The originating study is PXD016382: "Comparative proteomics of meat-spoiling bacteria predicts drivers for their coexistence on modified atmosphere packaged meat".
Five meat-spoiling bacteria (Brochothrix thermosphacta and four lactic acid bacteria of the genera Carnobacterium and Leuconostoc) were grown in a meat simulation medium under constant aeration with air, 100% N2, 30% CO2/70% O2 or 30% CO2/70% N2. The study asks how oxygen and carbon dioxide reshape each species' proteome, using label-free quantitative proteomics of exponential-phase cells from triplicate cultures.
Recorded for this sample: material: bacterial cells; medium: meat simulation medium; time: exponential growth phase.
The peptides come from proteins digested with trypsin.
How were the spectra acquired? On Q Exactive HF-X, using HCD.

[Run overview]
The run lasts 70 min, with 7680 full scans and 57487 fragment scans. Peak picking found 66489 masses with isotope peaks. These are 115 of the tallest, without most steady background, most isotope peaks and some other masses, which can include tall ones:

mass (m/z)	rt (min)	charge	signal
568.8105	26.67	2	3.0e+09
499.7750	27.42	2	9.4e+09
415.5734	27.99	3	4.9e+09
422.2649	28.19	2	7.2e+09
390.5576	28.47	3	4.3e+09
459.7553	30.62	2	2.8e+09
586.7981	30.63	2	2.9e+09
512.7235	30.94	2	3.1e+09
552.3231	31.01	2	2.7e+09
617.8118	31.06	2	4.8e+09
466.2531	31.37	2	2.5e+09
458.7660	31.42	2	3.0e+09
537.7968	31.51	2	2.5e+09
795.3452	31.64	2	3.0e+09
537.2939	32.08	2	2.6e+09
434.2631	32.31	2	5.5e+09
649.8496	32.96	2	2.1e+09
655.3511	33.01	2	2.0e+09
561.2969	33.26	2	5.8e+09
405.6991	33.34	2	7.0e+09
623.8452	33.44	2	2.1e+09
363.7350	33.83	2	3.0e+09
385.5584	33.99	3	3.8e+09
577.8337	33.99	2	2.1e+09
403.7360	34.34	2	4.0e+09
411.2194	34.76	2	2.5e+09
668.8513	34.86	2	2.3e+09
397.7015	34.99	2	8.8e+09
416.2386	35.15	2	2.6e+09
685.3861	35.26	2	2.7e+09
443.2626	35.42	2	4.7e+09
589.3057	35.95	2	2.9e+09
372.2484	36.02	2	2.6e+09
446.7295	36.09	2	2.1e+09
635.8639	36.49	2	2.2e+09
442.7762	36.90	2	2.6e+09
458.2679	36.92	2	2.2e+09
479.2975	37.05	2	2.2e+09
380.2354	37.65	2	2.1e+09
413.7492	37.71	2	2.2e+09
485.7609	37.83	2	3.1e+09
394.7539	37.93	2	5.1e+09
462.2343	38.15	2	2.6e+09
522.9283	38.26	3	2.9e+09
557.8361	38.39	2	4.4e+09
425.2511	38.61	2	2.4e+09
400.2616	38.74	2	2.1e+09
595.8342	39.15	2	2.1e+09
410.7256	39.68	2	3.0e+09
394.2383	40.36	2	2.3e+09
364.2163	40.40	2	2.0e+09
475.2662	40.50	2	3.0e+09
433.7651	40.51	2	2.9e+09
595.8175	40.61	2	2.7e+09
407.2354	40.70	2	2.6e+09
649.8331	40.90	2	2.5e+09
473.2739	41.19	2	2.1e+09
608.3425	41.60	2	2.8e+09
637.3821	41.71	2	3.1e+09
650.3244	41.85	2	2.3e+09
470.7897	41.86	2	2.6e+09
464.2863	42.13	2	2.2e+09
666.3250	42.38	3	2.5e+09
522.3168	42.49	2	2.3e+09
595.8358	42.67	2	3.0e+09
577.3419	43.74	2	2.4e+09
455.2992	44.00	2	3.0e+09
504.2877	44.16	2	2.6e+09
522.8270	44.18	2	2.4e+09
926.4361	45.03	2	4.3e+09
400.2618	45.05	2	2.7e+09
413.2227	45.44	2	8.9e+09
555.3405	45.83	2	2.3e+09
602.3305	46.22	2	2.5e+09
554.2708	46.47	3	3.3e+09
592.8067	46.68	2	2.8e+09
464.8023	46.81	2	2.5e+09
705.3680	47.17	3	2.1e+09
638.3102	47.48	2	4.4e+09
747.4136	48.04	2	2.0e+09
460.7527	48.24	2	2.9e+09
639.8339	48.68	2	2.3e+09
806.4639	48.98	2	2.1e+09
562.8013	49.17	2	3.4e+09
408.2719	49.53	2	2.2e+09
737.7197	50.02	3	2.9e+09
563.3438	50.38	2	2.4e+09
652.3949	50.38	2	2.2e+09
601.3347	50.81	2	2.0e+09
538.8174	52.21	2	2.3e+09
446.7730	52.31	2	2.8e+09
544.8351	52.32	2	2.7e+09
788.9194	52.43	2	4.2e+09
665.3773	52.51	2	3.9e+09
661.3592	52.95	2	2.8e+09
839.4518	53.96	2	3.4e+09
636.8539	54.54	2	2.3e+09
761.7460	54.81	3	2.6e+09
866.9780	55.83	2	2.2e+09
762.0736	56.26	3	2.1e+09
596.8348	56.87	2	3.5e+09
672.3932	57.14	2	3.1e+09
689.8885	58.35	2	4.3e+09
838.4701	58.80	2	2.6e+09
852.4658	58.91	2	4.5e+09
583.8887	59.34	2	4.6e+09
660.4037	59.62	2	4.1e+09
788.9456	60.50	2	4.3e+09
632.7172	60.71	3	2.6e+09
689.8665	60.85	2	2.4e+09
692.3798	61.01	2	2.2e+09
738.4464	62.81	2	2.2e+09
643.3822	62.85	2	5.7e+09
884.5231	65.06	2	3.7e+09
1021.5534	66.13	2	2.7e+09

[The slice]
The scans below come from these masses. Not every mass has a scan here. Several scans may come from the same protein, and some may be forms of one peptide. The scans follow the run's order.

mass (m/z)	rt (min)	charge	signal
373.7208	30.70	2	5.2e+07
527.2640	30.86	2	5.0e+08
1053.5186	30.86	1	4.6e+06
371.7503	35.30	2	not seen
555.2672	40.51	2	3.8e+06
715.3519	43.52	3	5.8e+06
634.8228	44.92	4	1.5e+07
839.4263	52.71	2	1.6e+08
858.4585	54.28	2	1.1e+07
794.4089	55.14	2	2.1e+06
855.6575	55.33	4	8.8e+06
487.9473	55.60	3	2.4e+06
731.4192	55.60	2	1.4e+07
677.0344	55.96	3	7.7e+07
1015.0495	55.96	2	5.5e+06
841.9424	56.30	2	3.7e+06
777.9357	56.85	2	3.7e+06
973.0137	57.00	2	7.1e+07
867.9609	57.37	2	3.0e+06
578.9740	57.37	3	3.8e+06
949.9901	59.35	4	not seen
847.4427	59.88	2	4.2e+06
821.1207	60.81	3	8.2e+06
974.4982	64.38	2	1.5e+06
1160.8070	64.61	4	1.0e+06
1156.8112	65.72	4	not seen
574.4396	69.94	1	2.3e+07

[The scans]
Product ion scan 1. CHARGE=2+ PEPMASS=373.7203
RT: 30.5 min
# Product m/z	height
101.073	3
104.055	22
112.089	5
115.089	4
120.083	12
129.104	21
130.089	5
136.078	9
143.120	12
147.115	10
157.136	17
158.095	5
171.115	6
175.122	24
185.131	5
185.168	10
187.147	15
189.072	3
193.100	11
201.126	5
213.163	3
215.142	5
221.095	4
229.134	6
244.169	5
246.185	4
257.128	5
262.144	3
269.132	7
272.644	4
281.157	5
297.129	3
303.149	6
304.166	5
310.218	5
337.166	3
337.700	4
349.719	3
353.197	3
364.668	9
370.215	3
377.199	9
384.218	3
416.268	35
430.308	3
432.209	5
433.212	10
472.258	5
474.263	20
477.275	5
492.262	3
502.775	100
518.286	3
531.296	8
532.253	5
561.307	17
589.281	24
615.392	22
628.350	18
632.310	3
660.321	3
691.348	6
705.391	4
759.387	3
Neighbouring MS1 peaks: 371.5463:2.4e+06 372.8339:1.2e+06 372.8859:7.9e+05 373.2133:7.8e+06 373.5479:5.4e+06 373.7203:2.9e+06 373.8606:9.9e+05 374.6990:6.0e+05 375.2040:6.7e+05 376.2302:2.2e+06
Peak assignments: immonium Q 101.073; immonium M 104.055; y1-H2O 129.104; y1-NH3 130.089; y1 147.115; b2 189.072; y2 246.185; y4 430.308; y6 615.392
Assignment: MGQALVK, 90%
Source protein: Elongation factor G (fusA, A0A1D2JVD7)

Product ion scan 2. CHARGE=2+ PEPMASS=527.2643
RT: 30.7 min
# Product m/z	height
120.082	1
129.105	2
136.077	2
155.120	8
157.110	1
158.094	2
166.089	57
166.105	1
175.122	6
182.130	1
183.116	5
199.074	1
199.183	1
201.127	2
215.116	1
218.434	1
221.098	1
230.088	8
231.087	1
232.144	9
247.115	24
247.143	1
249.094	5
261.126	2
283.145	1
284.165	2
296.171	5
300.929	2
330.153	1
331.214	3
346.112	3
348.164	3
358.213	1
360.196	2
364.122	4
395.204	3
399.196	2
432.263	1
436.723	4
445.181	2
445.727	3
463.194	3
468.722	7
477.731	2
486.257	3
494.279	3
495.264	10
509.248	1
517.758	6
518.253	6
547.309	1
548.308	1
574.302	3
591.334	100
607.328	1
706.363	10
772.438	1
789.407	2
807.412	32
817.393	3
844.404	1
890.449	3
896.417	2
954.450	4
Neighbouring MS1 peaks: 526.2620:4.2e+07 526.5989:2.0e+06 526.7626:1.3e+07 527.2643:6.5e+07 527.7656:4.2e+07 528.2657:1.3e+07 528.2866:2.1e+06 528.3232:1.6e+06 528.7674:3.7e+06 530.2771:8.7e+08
Peak assignments: immonium Y 136.077; y1-H2O 157.110; y1-NH3 158.094; y1 175.122; b2-CH4SO 183.116; y2-NH3 215.116; int. M(+15.99)T-CO 221.098; y2 232.144; b2 247.115; int. M(+15.99)T 249.094; int. PY 261.126; b3-CH4SO 284.165; y5++ 296.171; b3-H2O 330.153; y3 331.214; int. M(+15.99)TD-H2O 346.112; b3 348.164; int. PYV 360.196; int. M(+15.99)TD 364.122; y7-H2O++ 395.204; b4-CH4SO 399.196; b4-H2O 445.181; y8-CH4SO++ 445.727; b4 463.194; y8-H2O++ 468.722; y8++ 477.731; y4 494.279; precursor-CH4SO++ 495.264; precursor-H2O++ 518.253; y5-NH3 574.302; y5 591.334; y6 706.363; y7-H2O 789.407; y7 807.412; y8-CH4SO 890.449; y8 954.450
Assignment: VM(+15.99)TDPYVGR, 99%
Source protein: Elongation factor G (fusA, A0A1D2JVD7)

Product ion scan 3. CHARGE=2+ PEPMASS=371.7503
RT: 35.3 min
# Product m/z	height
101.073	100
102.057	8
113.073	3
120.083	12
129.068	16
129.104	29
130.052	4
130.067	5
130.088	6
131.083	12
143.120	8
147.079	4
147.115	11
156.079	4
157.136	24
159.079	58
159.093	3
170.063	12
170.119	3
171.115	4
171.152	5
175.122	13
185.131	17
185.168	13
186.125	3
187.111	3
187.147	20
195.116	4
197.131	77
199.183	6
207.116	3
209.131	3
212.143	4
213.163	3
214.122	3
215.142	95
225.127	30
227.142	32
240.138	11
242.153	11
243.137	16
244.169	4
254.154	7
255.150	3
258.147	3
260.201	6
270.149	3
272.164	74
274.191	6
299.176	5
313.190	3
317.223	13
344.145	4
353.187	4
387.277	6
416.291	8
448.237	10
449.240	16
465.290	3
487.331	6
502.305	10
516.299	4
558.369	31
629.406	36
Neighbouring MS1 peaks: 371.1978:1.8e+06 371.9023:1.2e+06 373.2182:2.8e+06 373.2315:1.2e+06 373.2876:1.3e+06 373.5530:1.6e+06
Peak assignments: y1-H2O 129.104; y1-NH3 130.088; y1 147.115; a2 157.136; b2 185.131; y5++ 244.169; y2 260.201; y3 317.223; y4 416.291; b6-H2O 465.290; y5 487.331; y6 558.369; y7 629.406
Assignment: IAAAVGLK, 99%
Source protein: Elongation factor G (fusA, A0A1D2JVD7)

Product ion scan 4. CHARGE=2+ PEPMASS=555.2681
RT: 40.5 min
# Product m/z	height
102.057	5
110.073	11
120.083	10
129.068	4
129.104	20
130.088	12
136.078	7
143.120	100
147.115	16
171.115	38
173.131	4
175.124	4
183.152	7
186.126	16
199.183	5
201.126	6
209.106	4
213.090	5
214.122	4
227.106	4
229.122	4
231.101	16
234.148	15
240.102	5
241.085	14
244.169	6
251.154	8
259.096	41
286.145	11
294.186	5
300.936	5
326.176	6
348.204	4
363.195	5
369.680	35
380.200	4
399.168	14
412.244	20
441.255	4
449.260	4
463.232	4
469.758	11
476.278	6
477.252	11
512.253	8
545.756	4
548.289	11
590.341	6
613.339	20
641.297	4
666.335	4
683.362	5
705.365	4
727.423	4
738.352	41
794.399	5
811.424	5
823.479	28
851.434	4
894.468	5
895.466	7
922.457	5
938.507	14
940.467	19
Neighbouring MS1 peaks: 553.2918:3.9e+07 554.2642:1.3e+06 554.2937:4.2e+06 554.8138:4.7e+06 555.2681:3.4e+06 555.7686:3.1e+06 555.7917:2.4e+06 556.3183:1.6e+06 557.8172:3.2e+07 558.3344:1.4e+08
Peak assignments: a1 102.057; immonium H 110.073; a2 231.101; b2-H2O 241.085; b2 259.096; y7++ 369.680; int. EIH 380.200; y4 399.168; int. PEIH 477.252; y5 512.253; int. PEIHA 548.289; y6 641.297; y7 738.352; y8 851.434
Assignment: EEIPEIHAGD, 99%
Source protein: Elongation factor G (fusA, A0A1D2JVD7)

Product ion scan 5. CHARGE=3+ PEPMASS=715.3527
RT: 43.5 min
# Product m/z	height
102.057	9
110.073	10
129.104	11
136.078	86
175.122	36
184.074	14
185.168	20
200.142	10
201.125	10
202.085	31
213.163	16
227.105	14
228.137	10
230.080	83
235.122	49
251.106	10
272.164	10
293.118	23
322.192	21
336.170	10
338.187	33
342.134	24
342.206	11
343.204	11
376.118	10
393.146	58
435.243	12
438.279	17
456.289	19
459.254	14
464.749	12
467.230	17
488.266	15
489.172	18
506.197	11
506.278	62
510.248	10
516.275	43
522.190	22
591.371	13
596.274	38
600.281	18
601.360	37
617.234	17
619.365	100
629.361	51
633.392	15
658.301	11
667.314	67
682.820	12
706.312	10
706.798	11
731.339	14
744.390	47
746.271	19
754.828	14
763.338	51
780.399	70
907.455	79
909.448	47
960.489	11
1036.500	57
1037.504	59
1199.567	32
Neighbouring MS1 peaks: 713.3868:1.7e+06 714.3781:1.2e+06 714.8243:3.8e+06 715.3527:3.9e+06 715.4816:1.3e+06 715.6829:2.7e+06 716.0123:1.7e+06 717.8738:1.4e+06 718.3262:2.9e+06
Peak assignments: immonium E 102.057; immonium H 110.073; immonium Y 136.078; y1 175.122; int. TV 201.125; int. PE 227.105; b2 235.122; int. TVA 272.164; int. EY 293.118; b3 336.170; y2 338.187; int. PED 342.134; b4 435.243; y3 467.230; b5-H2O 488.266; int. PEDM(+15.99) 489.172; b5 506.278; y8-H2O++ 510.248; a6 591.371; y4 596.274; int. PEDM(+15.99)Q 617.234; b6 619.365; y5 667.314; b12++ 682.820; y12-CH4SO++ 731.339; y12-NH3++ 754.828; y12++ 763.338; y6 780.399; y7 909.448; b9 960.489; y8 1037.504
Assignment: PHTVAIPEDM(+15.99)QELAEEYR, 99%
Source protein: Elongation factor G (fusA, A0A1D2JVD7)

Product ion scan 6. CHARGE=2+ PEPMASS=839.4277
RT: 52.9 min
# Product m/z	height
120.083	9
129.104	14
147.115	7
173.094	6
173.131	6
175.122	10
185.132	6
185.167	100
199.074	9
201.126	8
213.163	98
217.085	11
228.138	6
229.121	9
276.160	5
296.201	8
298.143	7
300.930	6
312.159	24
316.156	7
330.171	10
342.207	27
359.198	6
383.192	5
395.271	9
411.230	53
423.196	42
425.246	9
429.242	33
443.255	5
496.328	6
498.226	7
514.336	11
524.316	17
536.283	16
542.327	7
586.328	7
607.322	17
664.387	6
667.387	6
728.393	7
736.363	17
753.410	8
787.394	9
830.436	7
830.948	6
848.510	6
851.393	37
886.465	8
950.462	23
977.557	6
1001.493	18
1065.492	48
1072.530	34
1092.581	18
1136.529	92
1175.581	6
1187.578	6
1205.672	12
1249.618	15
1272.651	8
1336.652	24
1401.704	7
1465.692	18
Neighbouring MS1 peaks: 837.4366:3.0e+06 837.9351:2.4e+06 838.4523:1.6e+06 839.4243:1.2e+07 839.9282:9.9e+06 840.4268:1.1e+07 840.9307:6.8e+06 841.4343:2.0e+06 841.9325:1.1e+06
Peak assignments: y1-H2O 129.104; y1 147.115; int. SI-CO 173.131; int. IA 185.132; a2 185.167; int. ES-H2O 199.074; int. SI 201.126; b2 213.163; int. ES 217.085; int. VE 229.121; y2 276.160; int. VES-H2O 298.143; int. ESI-H2O 312.159; int. VES 316.156; int. ESI 330.171; b3 342.207; y3-CH4SO 359.198; b4-H2O 411.230; y3 423.196; b4 429.242; b5-H2O 524.316; y4 536.283; b5 542.327; y5 607.322; b7 728.393; y6 736.363; y7-CH4SO 787.394; y7 851.393; y8-CH4SO 886.465; y8 950.462; y9-CH4SO 1001.493; y9 1065.492; y10-CH4SO 1072.530; y10 1136.529; y11 1249.618; y12-CH4SO 1272.651; y12 1336.652; y13-CH4SO 1401.704; y13 1465.692
Assignment: LVESIADVDEAIM(+15.99)EK, 99%
Source protein: Elongation factor G (fusA, A0A1D2JVD7)

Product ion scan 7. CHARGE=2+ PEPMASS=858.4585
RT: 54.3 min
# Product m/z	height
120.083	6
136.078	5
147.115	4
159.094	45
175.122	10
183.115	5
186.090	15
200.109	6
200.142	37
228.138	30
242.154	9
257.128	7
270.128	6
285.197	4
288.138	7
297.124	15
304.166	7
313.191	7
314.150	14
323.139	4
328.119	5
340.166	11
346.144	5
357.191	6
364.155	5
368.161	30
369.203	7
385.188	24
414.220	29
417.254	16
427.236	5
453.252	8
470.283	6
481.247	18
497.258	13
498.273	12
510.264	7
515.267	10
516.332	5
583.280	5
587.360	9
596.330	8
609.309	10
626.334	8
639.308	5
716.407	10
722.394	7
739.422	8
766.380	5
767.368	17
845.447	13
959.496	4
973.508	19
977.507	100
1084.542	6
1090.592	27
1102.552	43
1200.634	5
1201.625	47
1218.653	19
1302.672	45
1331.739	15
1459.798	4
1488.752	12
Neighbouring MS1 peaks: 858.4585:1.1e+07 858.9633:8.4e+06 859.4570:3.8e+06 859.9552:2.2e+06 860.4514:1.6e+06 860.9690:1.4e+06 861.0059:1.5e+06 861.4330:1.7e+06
Peak assignments: immonium F 120.083; y1 147.115; b2 186.090; int. IQ 242.154; b3 257.128; b4-NH3 297.124; int. AIQ 313.191; b4 314.150; int. DTF-H2O 346.144; a5 357.191; int. DTF 364.155; b5-NH3 368.161; b5 385.188; b6-NH3 481.247; b6 498.273; y4 510.264; int. PIGAED 583.280; b7-NH3 609.309; b7 626.334; y5 639.308; b8-NH3 722.394; b8 739.422; y7 767.368; y9-H2O 959.496; y9 977.507; y10 1090.592; y11-H2O 1200.634; y11-NH3 1201.625; y11 1218.653; y12 1331.739; y14 1459.798
Assignment: ANAGAIQLPIGAEDTFK, 98%
Source protein: Elongation factor G (fusA, A0A1D2JVD7)

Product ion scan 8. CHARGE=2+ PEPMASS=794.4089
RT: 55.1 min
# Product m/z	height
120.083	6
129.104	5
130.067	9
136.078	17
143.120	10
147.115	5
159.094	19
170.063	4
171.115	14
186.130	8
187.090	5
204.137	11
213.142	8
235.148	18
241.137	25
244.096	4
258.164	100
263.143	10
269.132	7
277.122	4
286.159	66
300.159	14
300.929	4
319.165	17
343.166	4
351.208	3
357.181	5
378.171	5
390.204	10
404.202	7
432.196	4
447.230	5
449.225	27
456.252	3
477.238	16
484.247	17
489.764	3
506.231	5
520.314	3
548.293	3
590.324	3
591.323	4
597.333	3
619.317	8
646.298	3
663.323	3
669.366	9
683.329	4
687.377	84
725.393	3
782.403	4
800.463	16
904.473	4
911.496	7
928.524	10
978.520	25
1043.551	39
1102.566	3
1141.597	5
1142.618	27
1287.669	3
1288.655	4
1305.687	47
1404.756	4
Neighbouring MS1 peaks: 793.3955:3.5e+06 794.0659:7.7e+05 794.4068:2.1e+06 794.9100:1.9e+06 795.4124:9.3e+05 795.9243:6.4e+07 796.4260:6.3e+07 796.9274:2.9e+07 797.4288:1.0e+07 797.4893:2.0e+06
Peak assignments: immonium F 120.083; y1-H2O 129.104; immonium Y 136.078; a2 143.120; y1 147.115; b2 171.115; b3 300.159; b4 447.230; y9++ 489.764; y6 683.329; y7 782.403; y9 978.520; y10 1141.597; y11 1288.655
Assignment: AVEFYPVVC(+57.02)GTAFK, 85% / something else, 15%
Source protein: Elongation factor G (fusA, A0A1D2JVD7)

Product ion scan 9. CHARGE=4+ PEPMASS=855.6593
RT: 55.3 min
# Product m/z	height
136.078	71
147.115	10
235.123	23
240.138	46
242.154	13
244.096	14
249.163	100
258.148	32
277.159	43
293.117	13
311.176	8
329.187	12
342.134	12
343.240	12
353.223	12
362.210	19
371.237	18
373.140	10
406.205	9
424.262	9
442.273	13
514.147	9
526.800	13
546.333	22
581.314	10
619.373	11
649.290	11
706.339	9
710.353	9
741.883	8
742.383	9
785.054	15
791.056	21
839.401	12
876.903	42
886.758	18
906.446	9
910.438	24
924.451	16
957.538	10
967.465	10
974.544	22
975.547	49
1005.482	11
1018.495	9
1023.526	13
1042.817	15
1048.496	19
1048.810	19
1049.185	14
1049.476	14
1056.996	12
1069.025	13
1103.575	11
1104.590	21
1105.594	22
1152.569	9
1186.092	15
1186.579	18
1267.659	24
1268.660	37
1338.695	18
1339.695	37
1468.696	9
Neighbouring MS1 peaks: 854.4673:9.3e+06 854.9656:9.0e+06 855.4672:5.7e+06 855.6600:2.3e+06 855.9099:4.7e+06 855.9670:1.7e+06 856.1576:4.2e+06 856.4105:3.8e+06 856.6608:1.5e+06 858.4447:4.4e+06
Peak assignments: immonium Y 136.078; y1 147.115; a2 249.163; b2 277.159; int. PED 342.134; int. ENE 373.140; b3 406.205; y4 581.314; b5 649.290; y11++ 706.339; y5 710.353; y20+++ 791.056; y6 839.401; y14++ 876.903; y23+++ 886.758; y7 910.438; y24+++ 924.451; y25+++ 967.465; y26+++ 1005.482; y17++ 1018.495; y8 1023.526; y27+++ 1048.496; y18++ 1069.025; y9 1152.569; y20++ 1186.092
Assignment: LYENELGDDPHTVAIPEDMQELAEEYRDK, 99%
Source protein: Elongation factor G (fusA, A0A1D2JVD7)

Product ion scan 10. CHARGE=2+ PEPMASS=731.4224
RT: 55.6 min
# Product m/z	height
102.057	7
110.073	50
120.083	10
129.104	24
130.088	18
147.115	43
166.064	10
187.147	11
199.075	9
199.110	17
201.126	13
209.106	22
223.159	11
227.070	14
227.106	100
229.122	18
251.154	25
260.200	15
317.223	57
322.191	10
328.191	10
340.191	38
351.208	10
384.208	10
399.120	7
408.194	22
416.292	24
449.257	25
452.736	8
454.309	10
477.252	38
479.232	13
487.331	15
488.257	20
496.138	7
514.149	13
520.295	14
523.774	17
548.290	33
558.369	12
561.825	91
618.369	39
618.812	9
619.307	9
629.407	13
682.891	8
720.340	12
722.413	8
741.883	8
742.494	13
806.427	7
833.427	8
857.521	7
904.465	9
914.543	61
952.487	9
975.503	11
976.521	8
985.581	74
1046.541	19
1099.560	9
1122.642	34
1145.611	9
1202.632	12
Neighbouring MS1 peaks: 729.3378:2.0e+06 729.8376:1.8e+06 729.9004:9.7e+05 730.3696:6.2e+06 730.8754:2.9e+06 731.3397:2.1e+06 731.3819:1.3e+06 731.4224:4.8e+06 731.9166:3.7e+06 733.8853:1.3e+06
Relative to scan 3, the neutral mass is about 719.34 Da heavier. The peaks in common include that scan's y1, y2, y3, y4, y5, y6 and y7. Moved by the same mass: that scan's b2 to 904.465 (b9 here).
Peak assignments: immonium E 102.057; immonium H 110.073; y1-H2O 129.104; y1-NH3 130.088; y1 147.115; a2 199.110; int. DI-CO 201.126; int. HA 209.106; int. IH-CO 223.159; b2 227.106; int. DI 229.122; int. IH 251.154; y2 260.200; y3 317.223; int. IHA 322.191; b3 340.191; y4 416.292; y10-NH3++ 449.257; b9++ 452.736; b4 477.252; y5 487.331; b10++ 488.257; a5 520.295; b11++ 523.774; b5 548.290; y6 558.369; y12++ 561.825; y13++ 618.369; y7 629.407; y14++ 682.891; b7 720.340; precursor-H2O++ 722.413; y8 742.494; b8 833.427; y9 857.521; b9 904.465; y10 914.543; b10 975.503; y11 985.581; b11 1046.541; y12 1122.642; b12 1145.611; b13 1202.632
Assignment: PEIHAGDIAAAVGLK, 99%
Source protein: Elongation factor G (fusA, A0A1D2JVD7)

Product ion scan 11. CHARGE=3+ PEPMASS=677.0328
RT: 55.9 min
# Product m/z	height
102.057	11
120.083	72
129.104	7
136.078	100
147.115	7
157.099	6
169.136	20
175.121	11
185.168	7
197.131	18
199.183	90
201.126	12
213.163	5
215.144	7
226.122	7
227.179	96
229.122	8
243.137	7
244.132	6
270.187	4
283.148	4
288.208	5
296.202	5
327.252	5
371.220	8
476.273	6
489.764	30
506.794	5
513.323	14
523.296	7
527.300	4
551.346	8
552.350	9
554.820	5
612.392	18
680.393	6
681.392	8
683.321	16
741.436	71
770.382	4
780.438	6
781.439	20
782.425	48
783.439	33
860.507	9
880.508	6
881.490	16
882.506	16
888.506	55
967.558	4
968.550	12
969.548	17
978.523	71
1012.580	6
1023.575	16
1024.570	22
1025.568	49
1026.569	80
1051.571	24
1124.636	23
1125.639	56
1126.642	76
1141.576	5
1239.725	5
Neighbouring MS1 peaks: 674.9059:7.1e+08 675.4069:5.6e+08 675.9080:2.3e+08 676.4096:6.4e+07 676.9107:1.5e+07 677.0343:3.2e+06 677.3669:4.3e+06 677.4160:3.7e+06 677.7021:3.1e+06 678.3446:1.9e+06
Against scan 8, this peptide measures about 441.27 Da heavier. Shared peaks include scan 8's y1, y9 and y9++. Shifted by that mass: scan 8's b2 to 612.392 (b6 here), b3 to 741.436 (b7 here), b4 to 888.506 (b8 here).
Peak assignments: immonium E 102.057; immonium F 120.083; y1-H2O 129.104; immonium Y 136.078; y1 147.115; int. PVV 296.202; b7++ 371.220; y9++ 489.764; b5 513.323; y5 523.296; b6 612.392; b7 741.436; a8 860.507; b8 888.506; y9 978.523; a9 1023.575; b9 1051.571
Assignment: RATLAVEFYPVVC(+57.02)GTAFK, 90%
Source protein: Elongation factor G (fusA, A0A1D2JVD7)

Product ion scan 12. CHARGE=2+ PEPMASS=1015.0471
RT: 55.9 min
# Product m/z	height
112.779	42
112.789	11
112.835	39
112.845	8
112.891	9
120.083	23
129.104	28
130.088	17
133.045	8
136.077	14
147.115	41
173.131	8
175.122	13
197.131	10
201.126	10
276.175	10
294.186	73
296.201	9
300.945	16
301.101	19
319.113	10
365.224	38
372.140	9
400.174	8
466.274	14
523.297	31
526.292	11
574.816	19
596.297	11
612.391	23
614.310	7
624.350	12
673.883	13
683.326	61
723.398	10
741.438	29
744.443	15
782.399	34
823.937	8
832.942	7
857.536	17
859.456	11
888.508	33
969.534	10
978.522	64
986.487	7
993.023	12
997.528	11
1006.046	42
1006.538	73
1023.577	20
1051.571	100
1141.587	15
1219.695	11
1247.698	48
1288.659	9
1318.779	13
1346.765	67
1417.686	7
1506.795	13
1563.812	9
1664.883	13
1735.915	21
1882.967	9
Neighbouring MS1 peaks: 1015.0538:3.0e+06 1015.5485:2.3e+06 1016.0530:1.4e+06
The same neutral mass as scan 11, in a different charge state and at about the same time. The peaks in common include scan 11's b6, b7, b8, b9, y1, y5 and y9.
Peak assignments: immonium F 120.083; y1-H2O 129.104; y1-NH3 130.088; immonium C(cam) 133.045; immonium Y 136.077; y1 147.115; int. PV 197.131; y2-H2O 276.175; y2 294.186; int. PVV 296.201; int. C(+57.02)GT-H2O 301.101; int. C(+57.02)GT 319.113; y3 365.224; y4 466.274; y5 523.297; b9++ 526.292; b10++ 574.816; b6 612.391; int. PVVC(+57.02)GT 614.310; b11++ 624.350; b12++ 673.883; y6 683.326; b7 741.438; y7 782.399; b15-H2O++ 823.937; b15++ 832.942; b16-H2O++ 859.456; b8 888.508; y9 978.522; precursor-H2O++ 1006.046; precursor-NH3++ 1006.538; a9 1023.577; b9 1051.571; y10 1141.587; a11 1219.695; b11 1247.698; y11 1288.659; a12 1318.779; b12 1346.765; y12 1417.686; b13 1506.795; b14 1563.812; b15 1664.883; b16 1735.915; b17 1882.967
Assignment: RATLAVEFYPVVC(+57.02)GTAFK, 99%
Source protein: Elongation factor G (fusA, A0A1D2JVD7)

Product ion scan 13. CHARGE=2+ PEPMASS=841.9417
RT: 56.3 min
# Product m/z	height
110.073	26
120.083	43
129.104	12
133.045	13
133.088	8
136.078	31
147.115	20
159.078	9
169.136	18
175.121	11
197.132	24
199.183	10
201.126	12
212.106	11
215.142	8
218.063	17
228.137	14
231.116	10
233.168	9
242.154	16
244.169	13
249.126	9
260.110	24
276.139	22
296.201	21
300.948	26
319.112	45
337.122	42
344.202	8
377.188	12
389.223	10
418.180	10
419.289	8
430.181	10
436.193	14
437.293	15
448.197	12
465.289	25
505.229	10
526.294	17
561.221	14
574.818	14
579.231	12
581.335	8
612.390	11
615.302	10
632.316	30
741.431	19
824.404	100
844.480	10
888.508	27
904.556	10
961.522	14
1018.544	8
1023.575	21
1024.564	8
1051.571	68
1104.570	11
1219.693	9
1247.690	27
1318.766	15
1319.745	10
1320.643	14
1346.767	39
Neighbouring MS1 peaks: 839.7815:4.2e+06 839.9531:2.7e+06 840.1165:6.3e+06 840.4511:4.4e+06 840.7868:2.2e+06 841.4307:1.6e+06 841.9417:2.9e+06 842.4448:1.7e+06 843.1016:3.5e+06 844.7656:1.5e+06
Against scan 11, this peptide measures about 346.21 Da lighter. Shared peaks include scan 11's b6, b7, b8 and b9. Moved by the same mass: that scan's y9 to 632.316 (y6 here).
Peak assignments: immonium F 120.083; immonium C(cam) 133.045; immonium Y 136.078; y2-H2O 159.078; int. PVV 296.201; y3-H2O 319.112; y3 337.122; y4-H2O 418.180; y4 436.193; b9++ 526.294; b10++ 574.818; b6 612.390; y6 632.316; b7 741.431; b8 888.508; a9 1023.575; b9 1051.571; a11 1219.693; b11 1247.690; a12 1318.766; b12 1346.767
Assignment: RATLAVEFYPVVC(+57.02)GT, 99%
Source protein: Elongation factor G (fusA, A0A1D2JVD7)

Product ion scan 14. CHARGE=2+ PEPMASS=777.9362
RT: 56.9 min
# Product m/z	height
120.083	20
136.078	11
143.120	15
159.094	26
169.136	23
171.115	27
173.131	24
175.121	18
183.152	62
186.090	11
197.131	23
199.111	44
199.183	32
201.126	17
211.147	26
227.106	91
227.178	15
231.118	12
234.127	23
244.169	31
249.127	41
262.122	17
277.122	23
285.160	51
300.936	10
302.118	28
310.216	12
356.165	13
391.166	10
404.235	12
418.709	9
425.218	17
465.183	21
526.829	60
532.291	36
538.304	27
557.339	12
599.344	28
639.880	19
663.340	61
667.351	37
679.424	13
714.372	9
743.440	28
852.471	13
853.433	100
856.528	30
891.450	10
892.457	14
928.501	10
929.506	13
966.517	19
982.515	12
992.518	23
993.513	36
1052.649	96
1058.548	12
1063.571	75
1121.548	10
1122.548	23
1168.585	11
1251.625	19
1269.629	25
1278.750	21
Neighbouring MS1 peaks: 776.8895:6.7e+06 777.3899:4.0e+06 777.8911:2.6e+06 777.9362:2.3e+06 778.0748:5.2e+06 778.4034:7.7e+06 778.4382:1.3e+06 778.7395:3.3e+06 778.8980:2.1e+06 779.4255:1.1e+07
Peak assignments: immonium F 120.083; y2 244.169; a2 249.127; b2 277.122; int. PVI 310.216; b3-H2O 356.165; y10++ 526.829; y5 557.339; y12++ 639.880; y7 743.440; y8 856.528; y10 1052.649; y12 1278.750
Assignment: EFPEPVISVAIEPK, 80% / something else, 20%
Source protein: Elongation factor G (fusA, A0A1D2JVD7), if the peptide is right

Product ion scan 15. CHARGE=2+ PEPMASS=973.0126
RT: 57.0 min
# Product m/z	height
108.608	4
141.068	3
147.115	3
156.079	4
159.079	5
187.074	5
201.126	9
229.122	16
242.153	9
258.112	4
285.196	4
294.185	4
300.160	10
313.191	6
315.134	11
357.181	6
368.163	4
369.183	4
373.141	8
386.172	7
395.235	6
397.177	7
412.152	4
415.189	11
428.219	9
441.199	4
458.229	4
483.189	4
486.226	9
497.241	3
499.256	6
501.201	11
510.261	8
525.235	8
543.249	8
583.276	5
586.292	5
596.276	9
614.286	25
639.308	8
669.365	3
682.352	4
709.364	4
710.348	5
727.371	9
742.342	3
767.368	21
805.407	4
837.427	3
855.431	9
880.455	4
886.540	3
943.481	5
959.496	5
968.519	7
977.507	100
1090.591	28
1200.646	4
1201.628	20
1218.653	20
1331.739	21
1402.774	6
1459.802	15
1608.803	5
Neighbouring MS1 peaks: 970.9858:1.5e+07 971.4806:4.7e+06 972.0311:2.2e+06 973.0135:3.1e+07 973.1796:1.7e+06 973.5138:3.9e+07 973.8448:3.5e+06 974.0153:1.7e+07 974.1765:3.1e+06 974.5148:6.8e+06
Compared with scan 7, the neutral mass is about 229.11 Da heavier. Recurring here: that scan's y4, y5, y7, y9, y10, y11, y12 and y14. Shifted by that mass: scan 7's b2 to 415.189 (b4 here), b3 to 486.226 (b5 here), b4 to 543.249 (b6 here), b5 to 614.286 (b7 here), b6 to 727.371 (b8 here).
Peak assignments: y1 147.115; int. DA-CO 159.079; int. DA 187.074; a2 201.126; b2 229.122; int. IQ 242.153; int. AN(+0.98)A 258.112; y2 294.185; b3 300.160; int. AIQ 313.191; int. AN(+0.98)AG 315.134; int. DAN(+0.98)A 373.141; y3 395.235; b4-H2O 397.177; b4 415.189; a5 458.229; b5 486.226; y4 510.261; b6-H2O 525.235; b6 543.249; int. PIGAED 583.276; a7 586.292; b7-H2O 596.276; b7 614.286; y5 639.308; b8-H2O 709.364; y6 710.348; b8 727.371; y7 767.368; b9-H2O 837.427; b9 855.431; y8 880.455; y9-H2O 959.496; b10 968.519; y9 977.507; y10 1090.591; y11-H2O 1200.646; y11-NH3 1201.628; y11 1218.653; y12 1331.739; y13 1402.774; y14 1459.802
Assignment: LDAN(+0.98)AGAIQLPIGAEDTFK, 99%
Source protein: Elongation factor G (fusA, A0A1D2JVD7)

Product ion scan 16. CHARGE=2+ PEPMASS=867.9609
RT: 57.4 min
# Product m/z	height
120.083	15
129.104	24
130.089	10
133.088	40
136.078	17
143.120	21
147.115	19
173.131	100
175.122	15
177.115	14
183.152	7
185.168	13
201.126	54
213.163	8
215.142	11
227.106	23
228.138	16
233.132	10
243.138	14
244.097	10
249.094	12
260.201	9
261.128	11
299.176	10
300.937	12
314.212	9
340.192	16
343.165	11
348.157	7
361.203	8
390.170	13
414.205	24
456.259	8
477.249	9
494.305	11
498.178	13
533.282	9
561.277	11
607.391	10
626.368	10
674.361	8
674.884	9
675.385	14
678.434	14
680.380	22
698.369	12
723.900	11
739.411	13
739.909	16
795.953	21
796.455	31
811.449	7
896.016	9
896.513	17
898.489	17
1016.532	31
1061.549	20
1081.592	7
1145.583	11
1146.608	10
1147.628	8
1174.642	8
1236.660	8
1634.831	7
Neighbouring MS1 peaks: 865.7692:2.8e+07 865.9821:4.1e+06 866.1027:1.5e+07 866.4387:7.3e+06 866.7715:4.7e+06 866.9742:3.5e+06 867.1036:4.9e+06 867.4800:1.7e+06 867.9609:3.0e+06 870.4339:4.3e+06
Peak assignments: immonium F 120.083; immonium Y 136.078; a1 143.120; y1 175.122; b2 228.138; int. GAD 244.097; b3 299.176; b4 414.205; a5 533.282; b5 561.277; b6 674.361; y6 698.369; y7 811.449; y8 898.489; y9 1061.549; y10 1174.642
Assignment: (+57.02)-IGADFLYSLGTLHDR, 70% / something else, 30%
Source protein: Elongation factor G (fusA, A0A1D2JVD7), if the peptide is right

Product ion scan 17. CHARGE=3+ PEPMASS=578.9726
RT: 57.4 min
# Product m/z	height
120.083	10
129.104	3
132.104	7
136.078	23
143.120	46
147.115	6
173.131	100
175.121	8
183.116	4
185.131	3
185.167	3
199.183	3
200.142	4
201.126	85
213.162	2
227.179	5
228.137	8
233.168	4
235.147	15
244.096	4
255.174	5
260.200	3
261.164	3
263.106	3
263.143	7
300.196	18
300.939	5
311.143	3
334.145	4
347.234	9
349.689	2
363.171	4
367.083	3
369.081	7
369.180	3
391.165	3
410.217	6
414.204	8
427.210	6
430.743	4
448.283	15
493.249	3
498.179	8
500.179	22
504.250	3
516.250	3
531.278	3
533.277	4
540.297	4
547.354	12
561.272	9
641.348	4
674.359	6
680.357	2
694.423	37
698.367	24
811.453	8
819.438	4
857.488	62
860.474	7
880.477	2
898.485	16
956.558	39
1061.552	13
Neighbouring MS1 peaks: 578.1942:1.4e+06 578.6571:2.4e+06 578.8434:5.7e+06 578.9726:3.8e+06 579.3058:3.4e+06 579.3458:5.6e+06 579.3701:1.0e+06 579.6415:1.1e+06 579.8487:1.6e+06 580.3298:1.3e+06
Peak assignments: immonium F 120.083; immonium Y 136.078; a1 143.120; y1 175.121; a2 200.142; b2 228.137; int. GAD 244.096; int. ADF 334.145; y6++ 349.689; int. GADF 391.165; b4 414.204; y3 427.210; y9++ 531.278; a5 533.277; y4 540.297; b5 561.272; y5 641.348; b6 674.359; y6-H2O 680.357; y6 698.367; y7 811.453; y8-H2O 880.477; y8 898.485; y9 1061.552
Assignment: (+57.02)-IGADFLYSLGTLHDR, 70% / something else, 30%
Source protein: Elongation factor G (fusA, A0A1D2JVD7), if the peptide is right

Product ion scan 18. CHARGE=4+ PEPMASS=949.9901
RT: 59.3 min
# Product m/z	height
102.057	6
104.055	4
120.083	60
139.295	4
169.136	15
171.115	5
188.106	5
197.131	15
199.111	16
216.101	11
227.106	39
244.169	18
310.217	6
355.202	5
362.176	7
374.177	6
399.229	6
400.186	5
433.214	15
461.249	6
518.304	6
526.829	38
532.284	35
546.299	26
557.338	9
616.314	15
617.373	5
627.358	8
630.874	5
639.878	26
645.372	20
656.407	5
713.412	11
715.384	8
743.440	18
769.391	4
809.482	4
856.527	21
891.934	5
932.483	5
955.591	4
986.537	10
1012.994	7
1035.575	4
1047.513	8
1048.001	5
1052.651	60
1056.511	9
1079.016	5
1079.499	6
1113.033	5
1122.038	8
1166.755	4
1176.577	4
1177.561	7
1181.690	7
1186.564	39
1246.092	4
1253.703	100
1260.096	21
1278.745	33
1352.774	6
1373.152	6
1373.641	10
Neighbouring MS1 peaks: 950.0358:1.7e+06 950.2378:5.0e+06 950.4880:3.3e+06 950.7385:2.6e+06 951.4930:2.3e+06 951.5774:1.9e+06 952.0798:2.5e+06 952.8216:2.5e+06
Peak assignments: immonium E 102.057; immonium M 104.055; immonium F 120.083; int. PV-CO 169.136; a2 188.106; int. PV 197.131; int. PE-CO 199.111; b2 216.101; int. PE 227.106; y2 244.169; int. PVI 310.217; y3-H2O 355.202; int. EFP 374.177; b4-H2O 400.186; y10++ 526.829; y5 557.338; y12-H2O++ 630.874; y12++ 639.878; y6 656.407; y13++ 713.412; y7 743.440; y8 856.527; b16++ 891.934; y9 955.591; b18++ 1012.994; b19-H2O++ 1047.513; b19-NH3++ 1048.001; y10 1052.651; b19++ 1056.511; b20-H2O++ 1113.033; b20++ 1122.038; b21-H2O++ 1177.561; y11 1181.690; b21++ 1186.564; b22++ 1260.096; y12 1278.745; b24++ 1373.152
Assignment: NTTTGDTLC(+57.02)DEKHPVILESMEFPEPVISVAIEPK, 90%
Source protein: Elongation factor G (fusA, A0A1D2JVD7)
Likely also present: VAIDFVPGITAVVGPNGSGK/2 at m/z 949.54, with b2 171.115; b4 399.229; b5 546.299; y7 616.314; b6 645.372; y8 715.384; y11 986.537; y14 1253.703; y15 1352.774

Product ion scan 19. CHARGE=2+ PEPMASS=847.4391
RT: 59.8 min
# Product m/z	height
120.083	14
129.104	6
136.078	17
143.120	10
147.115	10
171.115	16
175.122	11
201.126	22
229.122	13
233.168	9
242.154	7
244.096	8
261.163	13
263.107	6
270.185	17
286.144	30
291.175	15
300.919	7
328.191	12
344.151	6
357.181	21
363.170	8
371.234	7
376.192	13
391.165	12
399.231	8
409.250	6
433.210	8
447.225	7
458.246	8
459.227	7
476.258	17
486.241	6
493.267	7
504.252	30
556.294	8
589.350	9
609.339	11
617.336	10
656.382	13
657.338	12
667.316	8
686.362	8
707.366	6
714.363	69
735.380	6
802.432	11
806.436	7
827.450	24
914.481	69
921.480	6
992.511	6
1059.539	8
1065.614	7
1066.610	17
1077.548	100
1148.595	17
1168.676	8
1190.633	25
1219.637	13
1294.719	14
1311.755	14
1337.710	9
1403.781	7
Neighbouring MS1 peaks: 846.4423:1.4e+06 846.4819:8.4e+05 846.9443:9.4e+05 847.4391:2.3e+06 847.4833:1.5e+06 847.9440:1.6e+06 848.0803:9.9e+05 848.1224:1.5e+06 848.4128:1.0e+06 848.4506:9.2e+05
Peak assignments: immonium F 120.083; immonium Y 136.078; a2 143.120; b2 171.115; y1 175.122; int. SL 201.126; int. FL-CO 233.168; b3 242.154; int. GAD 244.096; int. FL 261.163; int. DF 263.107; b4 357.181; int. DFL 376.192; int. GADF 391.165; a5 476.258; b5-H2O 486.241; b5 504.252; y4 556.294; b6 617.336; y5 657.338; y6 714.363; y7 827.450; y8 914.481; y9-H2O 1059.539; y9 1077.548; y10 1190.633; y11 1337.710
Assignment: IGADFLYSLGTLH(+15.99)DR, 70% / something else, 30%
Source protein: Elongation factor G (fusA, A0A1D2JVD7), if the peptide is right

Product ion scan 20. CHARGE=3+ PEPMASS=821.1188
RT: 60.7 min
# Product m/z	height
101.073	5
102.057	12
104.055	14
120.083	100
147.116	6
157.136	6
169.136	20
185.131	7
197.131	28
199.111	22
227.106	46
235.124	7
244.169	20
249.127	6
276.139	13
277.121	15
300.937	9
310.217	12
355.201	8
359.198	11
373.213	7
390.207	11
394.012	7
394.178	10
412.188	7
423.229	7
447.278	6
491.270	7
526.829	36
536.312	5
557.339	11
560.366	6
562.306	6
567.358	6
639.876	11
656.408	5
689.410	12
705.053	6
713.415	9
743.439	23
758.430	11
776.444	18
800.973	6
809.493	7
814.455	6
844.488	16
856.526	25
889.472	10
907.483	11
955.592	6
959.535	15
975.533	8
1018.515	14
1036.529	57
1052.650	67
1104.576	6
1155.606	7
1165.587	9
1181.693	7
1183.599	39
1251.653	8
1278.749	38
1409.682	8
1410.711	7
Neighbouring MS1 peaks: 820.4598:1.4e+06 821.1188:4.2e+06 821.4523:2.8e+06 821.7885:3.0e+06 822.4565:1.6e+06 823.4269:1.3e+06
Compared with scan 18, this peptide measures about 1335.60 Da lighter. Shared peaks include that scan's y8, y9, y10, y10++, y11, y12, y12++ and y13++.
Peak assignments: immonium E 102.057; immonium M 104.055; immonium F 120.083; y1 147.116; int. AI-CO 157.136; int. PV-CO 169.136; int. AI 185.131; int. PV 197.131; int. PE-CO 199.111; int. PE 227.106; b2 235.124; y2 244.169; int. EF-CO 249.127; int. EF 277.121; int. PVI 310.217; y3-H2O 355.201; y3 373.213; int. PEPV 423.229; b4 447.278; y10++ 526.829; int. PEPVI 536.312; y5 557.339; b5 560.366; int. PVISVA 567.358; y12++ 639.876; y6 656.408; b6 689.410; y13++ 713.415; y7 743.439; b7-H2O 758.430; b7 776.444; y8 856.526; b8-H2O 889.472; b8 907.483; y9 955.592; b9-H2O 1018.515; b9 1036.529; y10 1052.650; a10 1155.606; b10-H2O 1165.587; y11 1181.693; b10 1183.599; y12 1278.749
Assignment: HPVILESMEFPEPVISVAIEPK, 99%
Source protein: Elongation factor G (fusA, A0A1D2JVD7)
Likely also present: FQLFEMPSETVLAK/2 at m/z 820.43, with b2 276.139; y8 844.488; y9 975.533; y10 1104.576; y11 1251.653

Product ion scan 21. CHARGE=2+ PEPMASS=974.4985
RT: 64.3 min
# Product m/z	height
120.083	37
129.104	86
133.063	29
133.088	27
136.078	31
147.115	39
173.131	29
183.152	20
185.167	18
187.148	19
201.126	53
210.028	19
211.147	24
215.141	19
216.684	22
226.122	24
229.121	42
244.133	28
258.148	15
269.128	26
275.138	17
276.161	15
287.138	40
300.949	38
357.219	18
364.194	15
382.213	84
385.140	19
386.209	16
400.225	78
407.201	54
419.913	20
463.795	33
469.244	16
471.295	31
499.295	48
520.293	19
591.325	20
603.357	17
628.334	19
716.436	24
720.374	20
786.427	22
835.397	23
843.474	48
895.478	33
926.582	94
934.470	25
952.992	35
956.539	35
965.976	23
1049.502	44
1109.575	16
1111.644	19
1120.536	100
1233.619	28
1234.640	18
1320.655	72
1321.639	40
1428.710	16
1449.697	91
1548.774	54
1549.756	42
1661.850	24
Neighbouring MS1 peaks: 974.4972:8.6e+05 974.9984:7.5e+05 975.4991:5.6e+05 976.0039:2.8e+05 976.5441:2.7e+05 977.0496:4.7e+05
Peak assignments: y1-H2O 129.104; y1 147.115; int. SI-CO 173.131; int. SI 201.126; int. VE 229.121; y2-H2O 258.148; b2-H2O 269.128; y2 276.161; b2 287.138; b3-H2O 382.213; b3 400.225; y3 407.201; b4 499.295; y4 520.293; y5 591.325; b5 628.334; y6 720.374; y7 835.397; y16++ 895.478; y8 934.470; precursor-NH3++ 965.976; y9 1049.502; y10 1120.536; y11 1233.619; y12 1320.655; b13 1428.710; y13 1449.697; y14 1548.774; y15 1661.850
Assignment: (+43.01)-DKLVESIADVDEAIMEK, 90%
Source protein: Elongation factor G (fusA, A0A1D2JVD7)

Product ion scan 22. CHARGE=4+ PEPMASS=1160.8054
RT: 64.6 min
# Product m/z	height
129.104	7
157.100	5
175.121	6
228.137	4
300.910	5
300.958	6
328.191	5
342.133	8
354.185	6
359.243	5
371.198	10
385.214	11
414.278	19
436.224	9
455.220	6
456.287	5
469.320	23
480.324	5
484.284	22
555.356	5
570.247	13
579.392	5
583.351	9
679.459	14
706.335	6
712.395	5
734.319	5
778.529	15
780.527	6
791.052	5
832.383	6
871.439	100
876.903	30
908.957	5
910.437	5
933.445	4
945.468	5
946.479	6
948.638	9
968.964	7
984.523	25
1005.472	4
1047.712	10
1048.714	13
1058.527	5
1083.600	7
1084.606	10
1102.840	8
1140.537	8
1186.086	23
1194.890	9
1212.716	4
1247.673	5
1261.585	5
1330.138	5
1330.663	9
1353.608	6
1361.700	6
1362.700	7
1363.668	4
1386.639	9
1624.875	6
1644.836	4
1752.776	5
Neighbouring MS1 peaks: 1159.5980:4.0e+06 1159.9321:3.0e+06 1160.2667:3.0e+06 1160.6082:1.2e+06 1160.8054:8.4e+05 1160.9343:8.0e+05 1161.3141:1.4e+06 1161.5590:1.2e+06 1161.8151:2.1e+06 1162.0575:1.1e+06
Relative to scan 9, this peptide measures about 1220.58 Da heavier. The peaks in common include that scan's y7, y11++, y14++, y20++, y20+++ and y26+++.
Peak assignments: a2 129.104; b2 157.100; int. VDL 328.191; int. PED 342.133; b4 371.198; int. IPED 455.220; a5 456.287; b5 484.284; a6 555.356; b6 583.351; y11++ 706.335; b7 712.395; y20+++ 791.052; y14++ 876.903; y7 910.437; y15++ 933.445; y16++ 968.964; y26+++ 1005.472; b10 1058.527; y28+++ 1102.840; y29+++ 1140.537; y20++ 1186.086; y30+++ 1194.890; y14 1752.776
Assignment: GVVDLVEM(+15.99)QAYLYENELGDDPHTVAIPEDMQELAEEYRDK, 90%
Source protein: Elongation factor G (fusA, A0A1D2JVD7)

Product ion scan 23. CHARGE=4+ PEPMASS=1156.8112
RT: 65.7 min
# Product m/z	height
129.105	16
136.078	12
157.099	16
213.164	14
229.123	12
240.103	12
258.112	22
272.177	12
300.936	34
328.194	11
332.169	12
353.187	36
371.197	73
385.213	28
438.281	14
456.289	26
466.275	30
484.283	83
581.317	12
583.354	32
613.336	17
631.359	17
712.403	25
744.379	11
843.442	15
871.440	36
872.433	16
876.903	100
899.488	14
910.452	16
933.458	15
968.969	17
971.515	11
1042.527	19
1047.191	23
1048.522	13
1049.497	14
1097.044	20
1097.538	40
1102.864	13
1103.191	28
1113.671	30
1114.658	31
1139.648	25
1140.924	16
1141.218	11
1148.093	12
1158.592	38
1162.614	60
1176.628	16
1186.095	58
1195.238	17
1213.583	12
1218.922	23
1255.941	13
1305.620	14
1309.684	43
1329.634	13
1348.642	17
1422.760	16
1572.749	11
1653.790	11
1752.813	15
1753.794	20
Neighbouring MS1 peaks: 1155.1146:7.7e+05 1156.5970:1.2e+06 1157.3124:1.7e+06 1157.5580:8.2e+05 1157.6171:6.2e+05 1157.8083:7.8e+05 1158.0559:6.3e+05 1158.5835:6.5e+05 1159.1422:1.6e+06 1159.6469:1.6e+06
Against scan 22, the neutral mass is about 15.98 Da lighter. The peaks in common include scan 22's b4, b5, b6, b7, y14, y14++, y16++ and y20++. Shifted by that mass: scan 22's b10 to 1042.527.
Peak assignments: a2 129.105; immonium Y 136.078; b2 157.099; int. VDL 328.194; b4-H2O 353.187; b4 371.197; a5 456.289; b5-H2O 466.275; b5 484.283; y4 581.317; b6 583.354; b7 712.403; b8 843.442; y14++ 876.903; y16++ 968.969; b10 1042.527; y20++ 1186.095; y23++ 1329.634; y14 1752.813
Assignment: GVVDLVEMQAYLYENELGDDPHTVAIPEDMQELAEEYRDK, 60% / something else, 40%
Source protein: Elongation factor G (fusA, A0A1D2JVD7), if the peptide is right

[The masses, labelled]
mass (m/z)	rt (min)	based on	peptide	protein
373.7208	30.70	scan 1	MGQALVK	fusA
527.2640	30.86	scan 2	VM(+15.99)TDPYVGR	fusA
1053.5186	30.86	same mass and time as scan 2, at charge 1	VM(+15.99)TDPYVGR	fusA
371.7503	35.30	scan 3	IAAAVGLK	fusA
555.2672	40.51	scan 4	EEIPEIHAGD	fusA
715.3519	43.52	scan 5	PHTVAIPEDM(+15.99)QELAEEYR	fusA
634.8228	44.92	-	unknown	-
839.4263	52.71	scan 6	LVESIADVDEAIM(+15.99)EK	fusA
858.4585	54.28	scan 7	ANAGAIQLPIGAEDTFK	fusA
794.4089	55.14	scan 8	AVEFYPVVC(+57.02)GTAFK	fusA
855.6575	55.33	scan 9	LYENELGDDPHTVAIPEDMQELAEEYRDK	fusA
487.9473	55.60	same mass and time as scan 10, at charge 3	PEIHAGDIAAAVGLK	fusA
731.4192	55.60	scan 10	PEIHAGDIAAAVGLK	fusA
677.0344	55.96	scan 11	RATLAVEFYPVVC(+57.02)GTAFK	fusA
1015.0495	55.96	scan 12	RATLAVEFYPVVC(+57.02)GTAFK	fusA
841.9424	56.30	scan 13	RATLAVEFYPVVC(+57.02)GT	fusA
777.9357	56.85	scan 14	EFPEPVISVAIEPK (uncertain)	fusA, if the peptide is right
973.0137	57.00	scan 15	LDAN(+0.98)AGAIQLPIGAEDTFK	fusA
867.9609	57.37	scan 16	(+57.02)-IGADFLYSLGTLHDR (uncertain)	fusA, if the peptide is right
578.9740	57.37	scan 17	(+57.02)-IGADFLYSLGTLHDR (uncertain)	fusA, if the peptide is right
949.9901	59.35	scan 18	NTTTGDTLC(+57.02)DEKHPVILESMEFPEPVISVAIEPK	fusA
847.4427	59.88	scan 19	IGADFLYSLGTLH(+15.99)DR (uncertain)	fusA, if the peptide is right
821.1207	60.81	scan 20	HPVILESMEFPEPVISVAIEPK	fusA
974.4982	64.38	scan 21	(+43.01)-DKLVESIADVDEAIMEK	fusA
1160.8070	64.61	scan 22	GVVDLVEM(+15.99)QAYLYENELGDDPHTVAIPEDMQELAEEYRDK	fusA
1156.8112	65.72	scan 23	GVVDLVEMQAYLYENELGDDPHTVAIPEDMQELAEEYRDK (uncertain)	fusA, if the peptide is right
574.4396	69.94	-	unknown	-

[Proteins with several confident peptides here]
- Scans 1, 2, 3, 4, 5, 6, 7, 8, 9, 10, 11, 12, 13, 15, 18, 20, 21 and 22: 17 peptides of Elongation factor G (fusA, A0A1D2JVD7). These scans cover residues 155-228, 246-263, 314-322, 362-413 and 421-427 of its 691 residues. Scans 14, 16, 17, 19 and 23 may belong here too.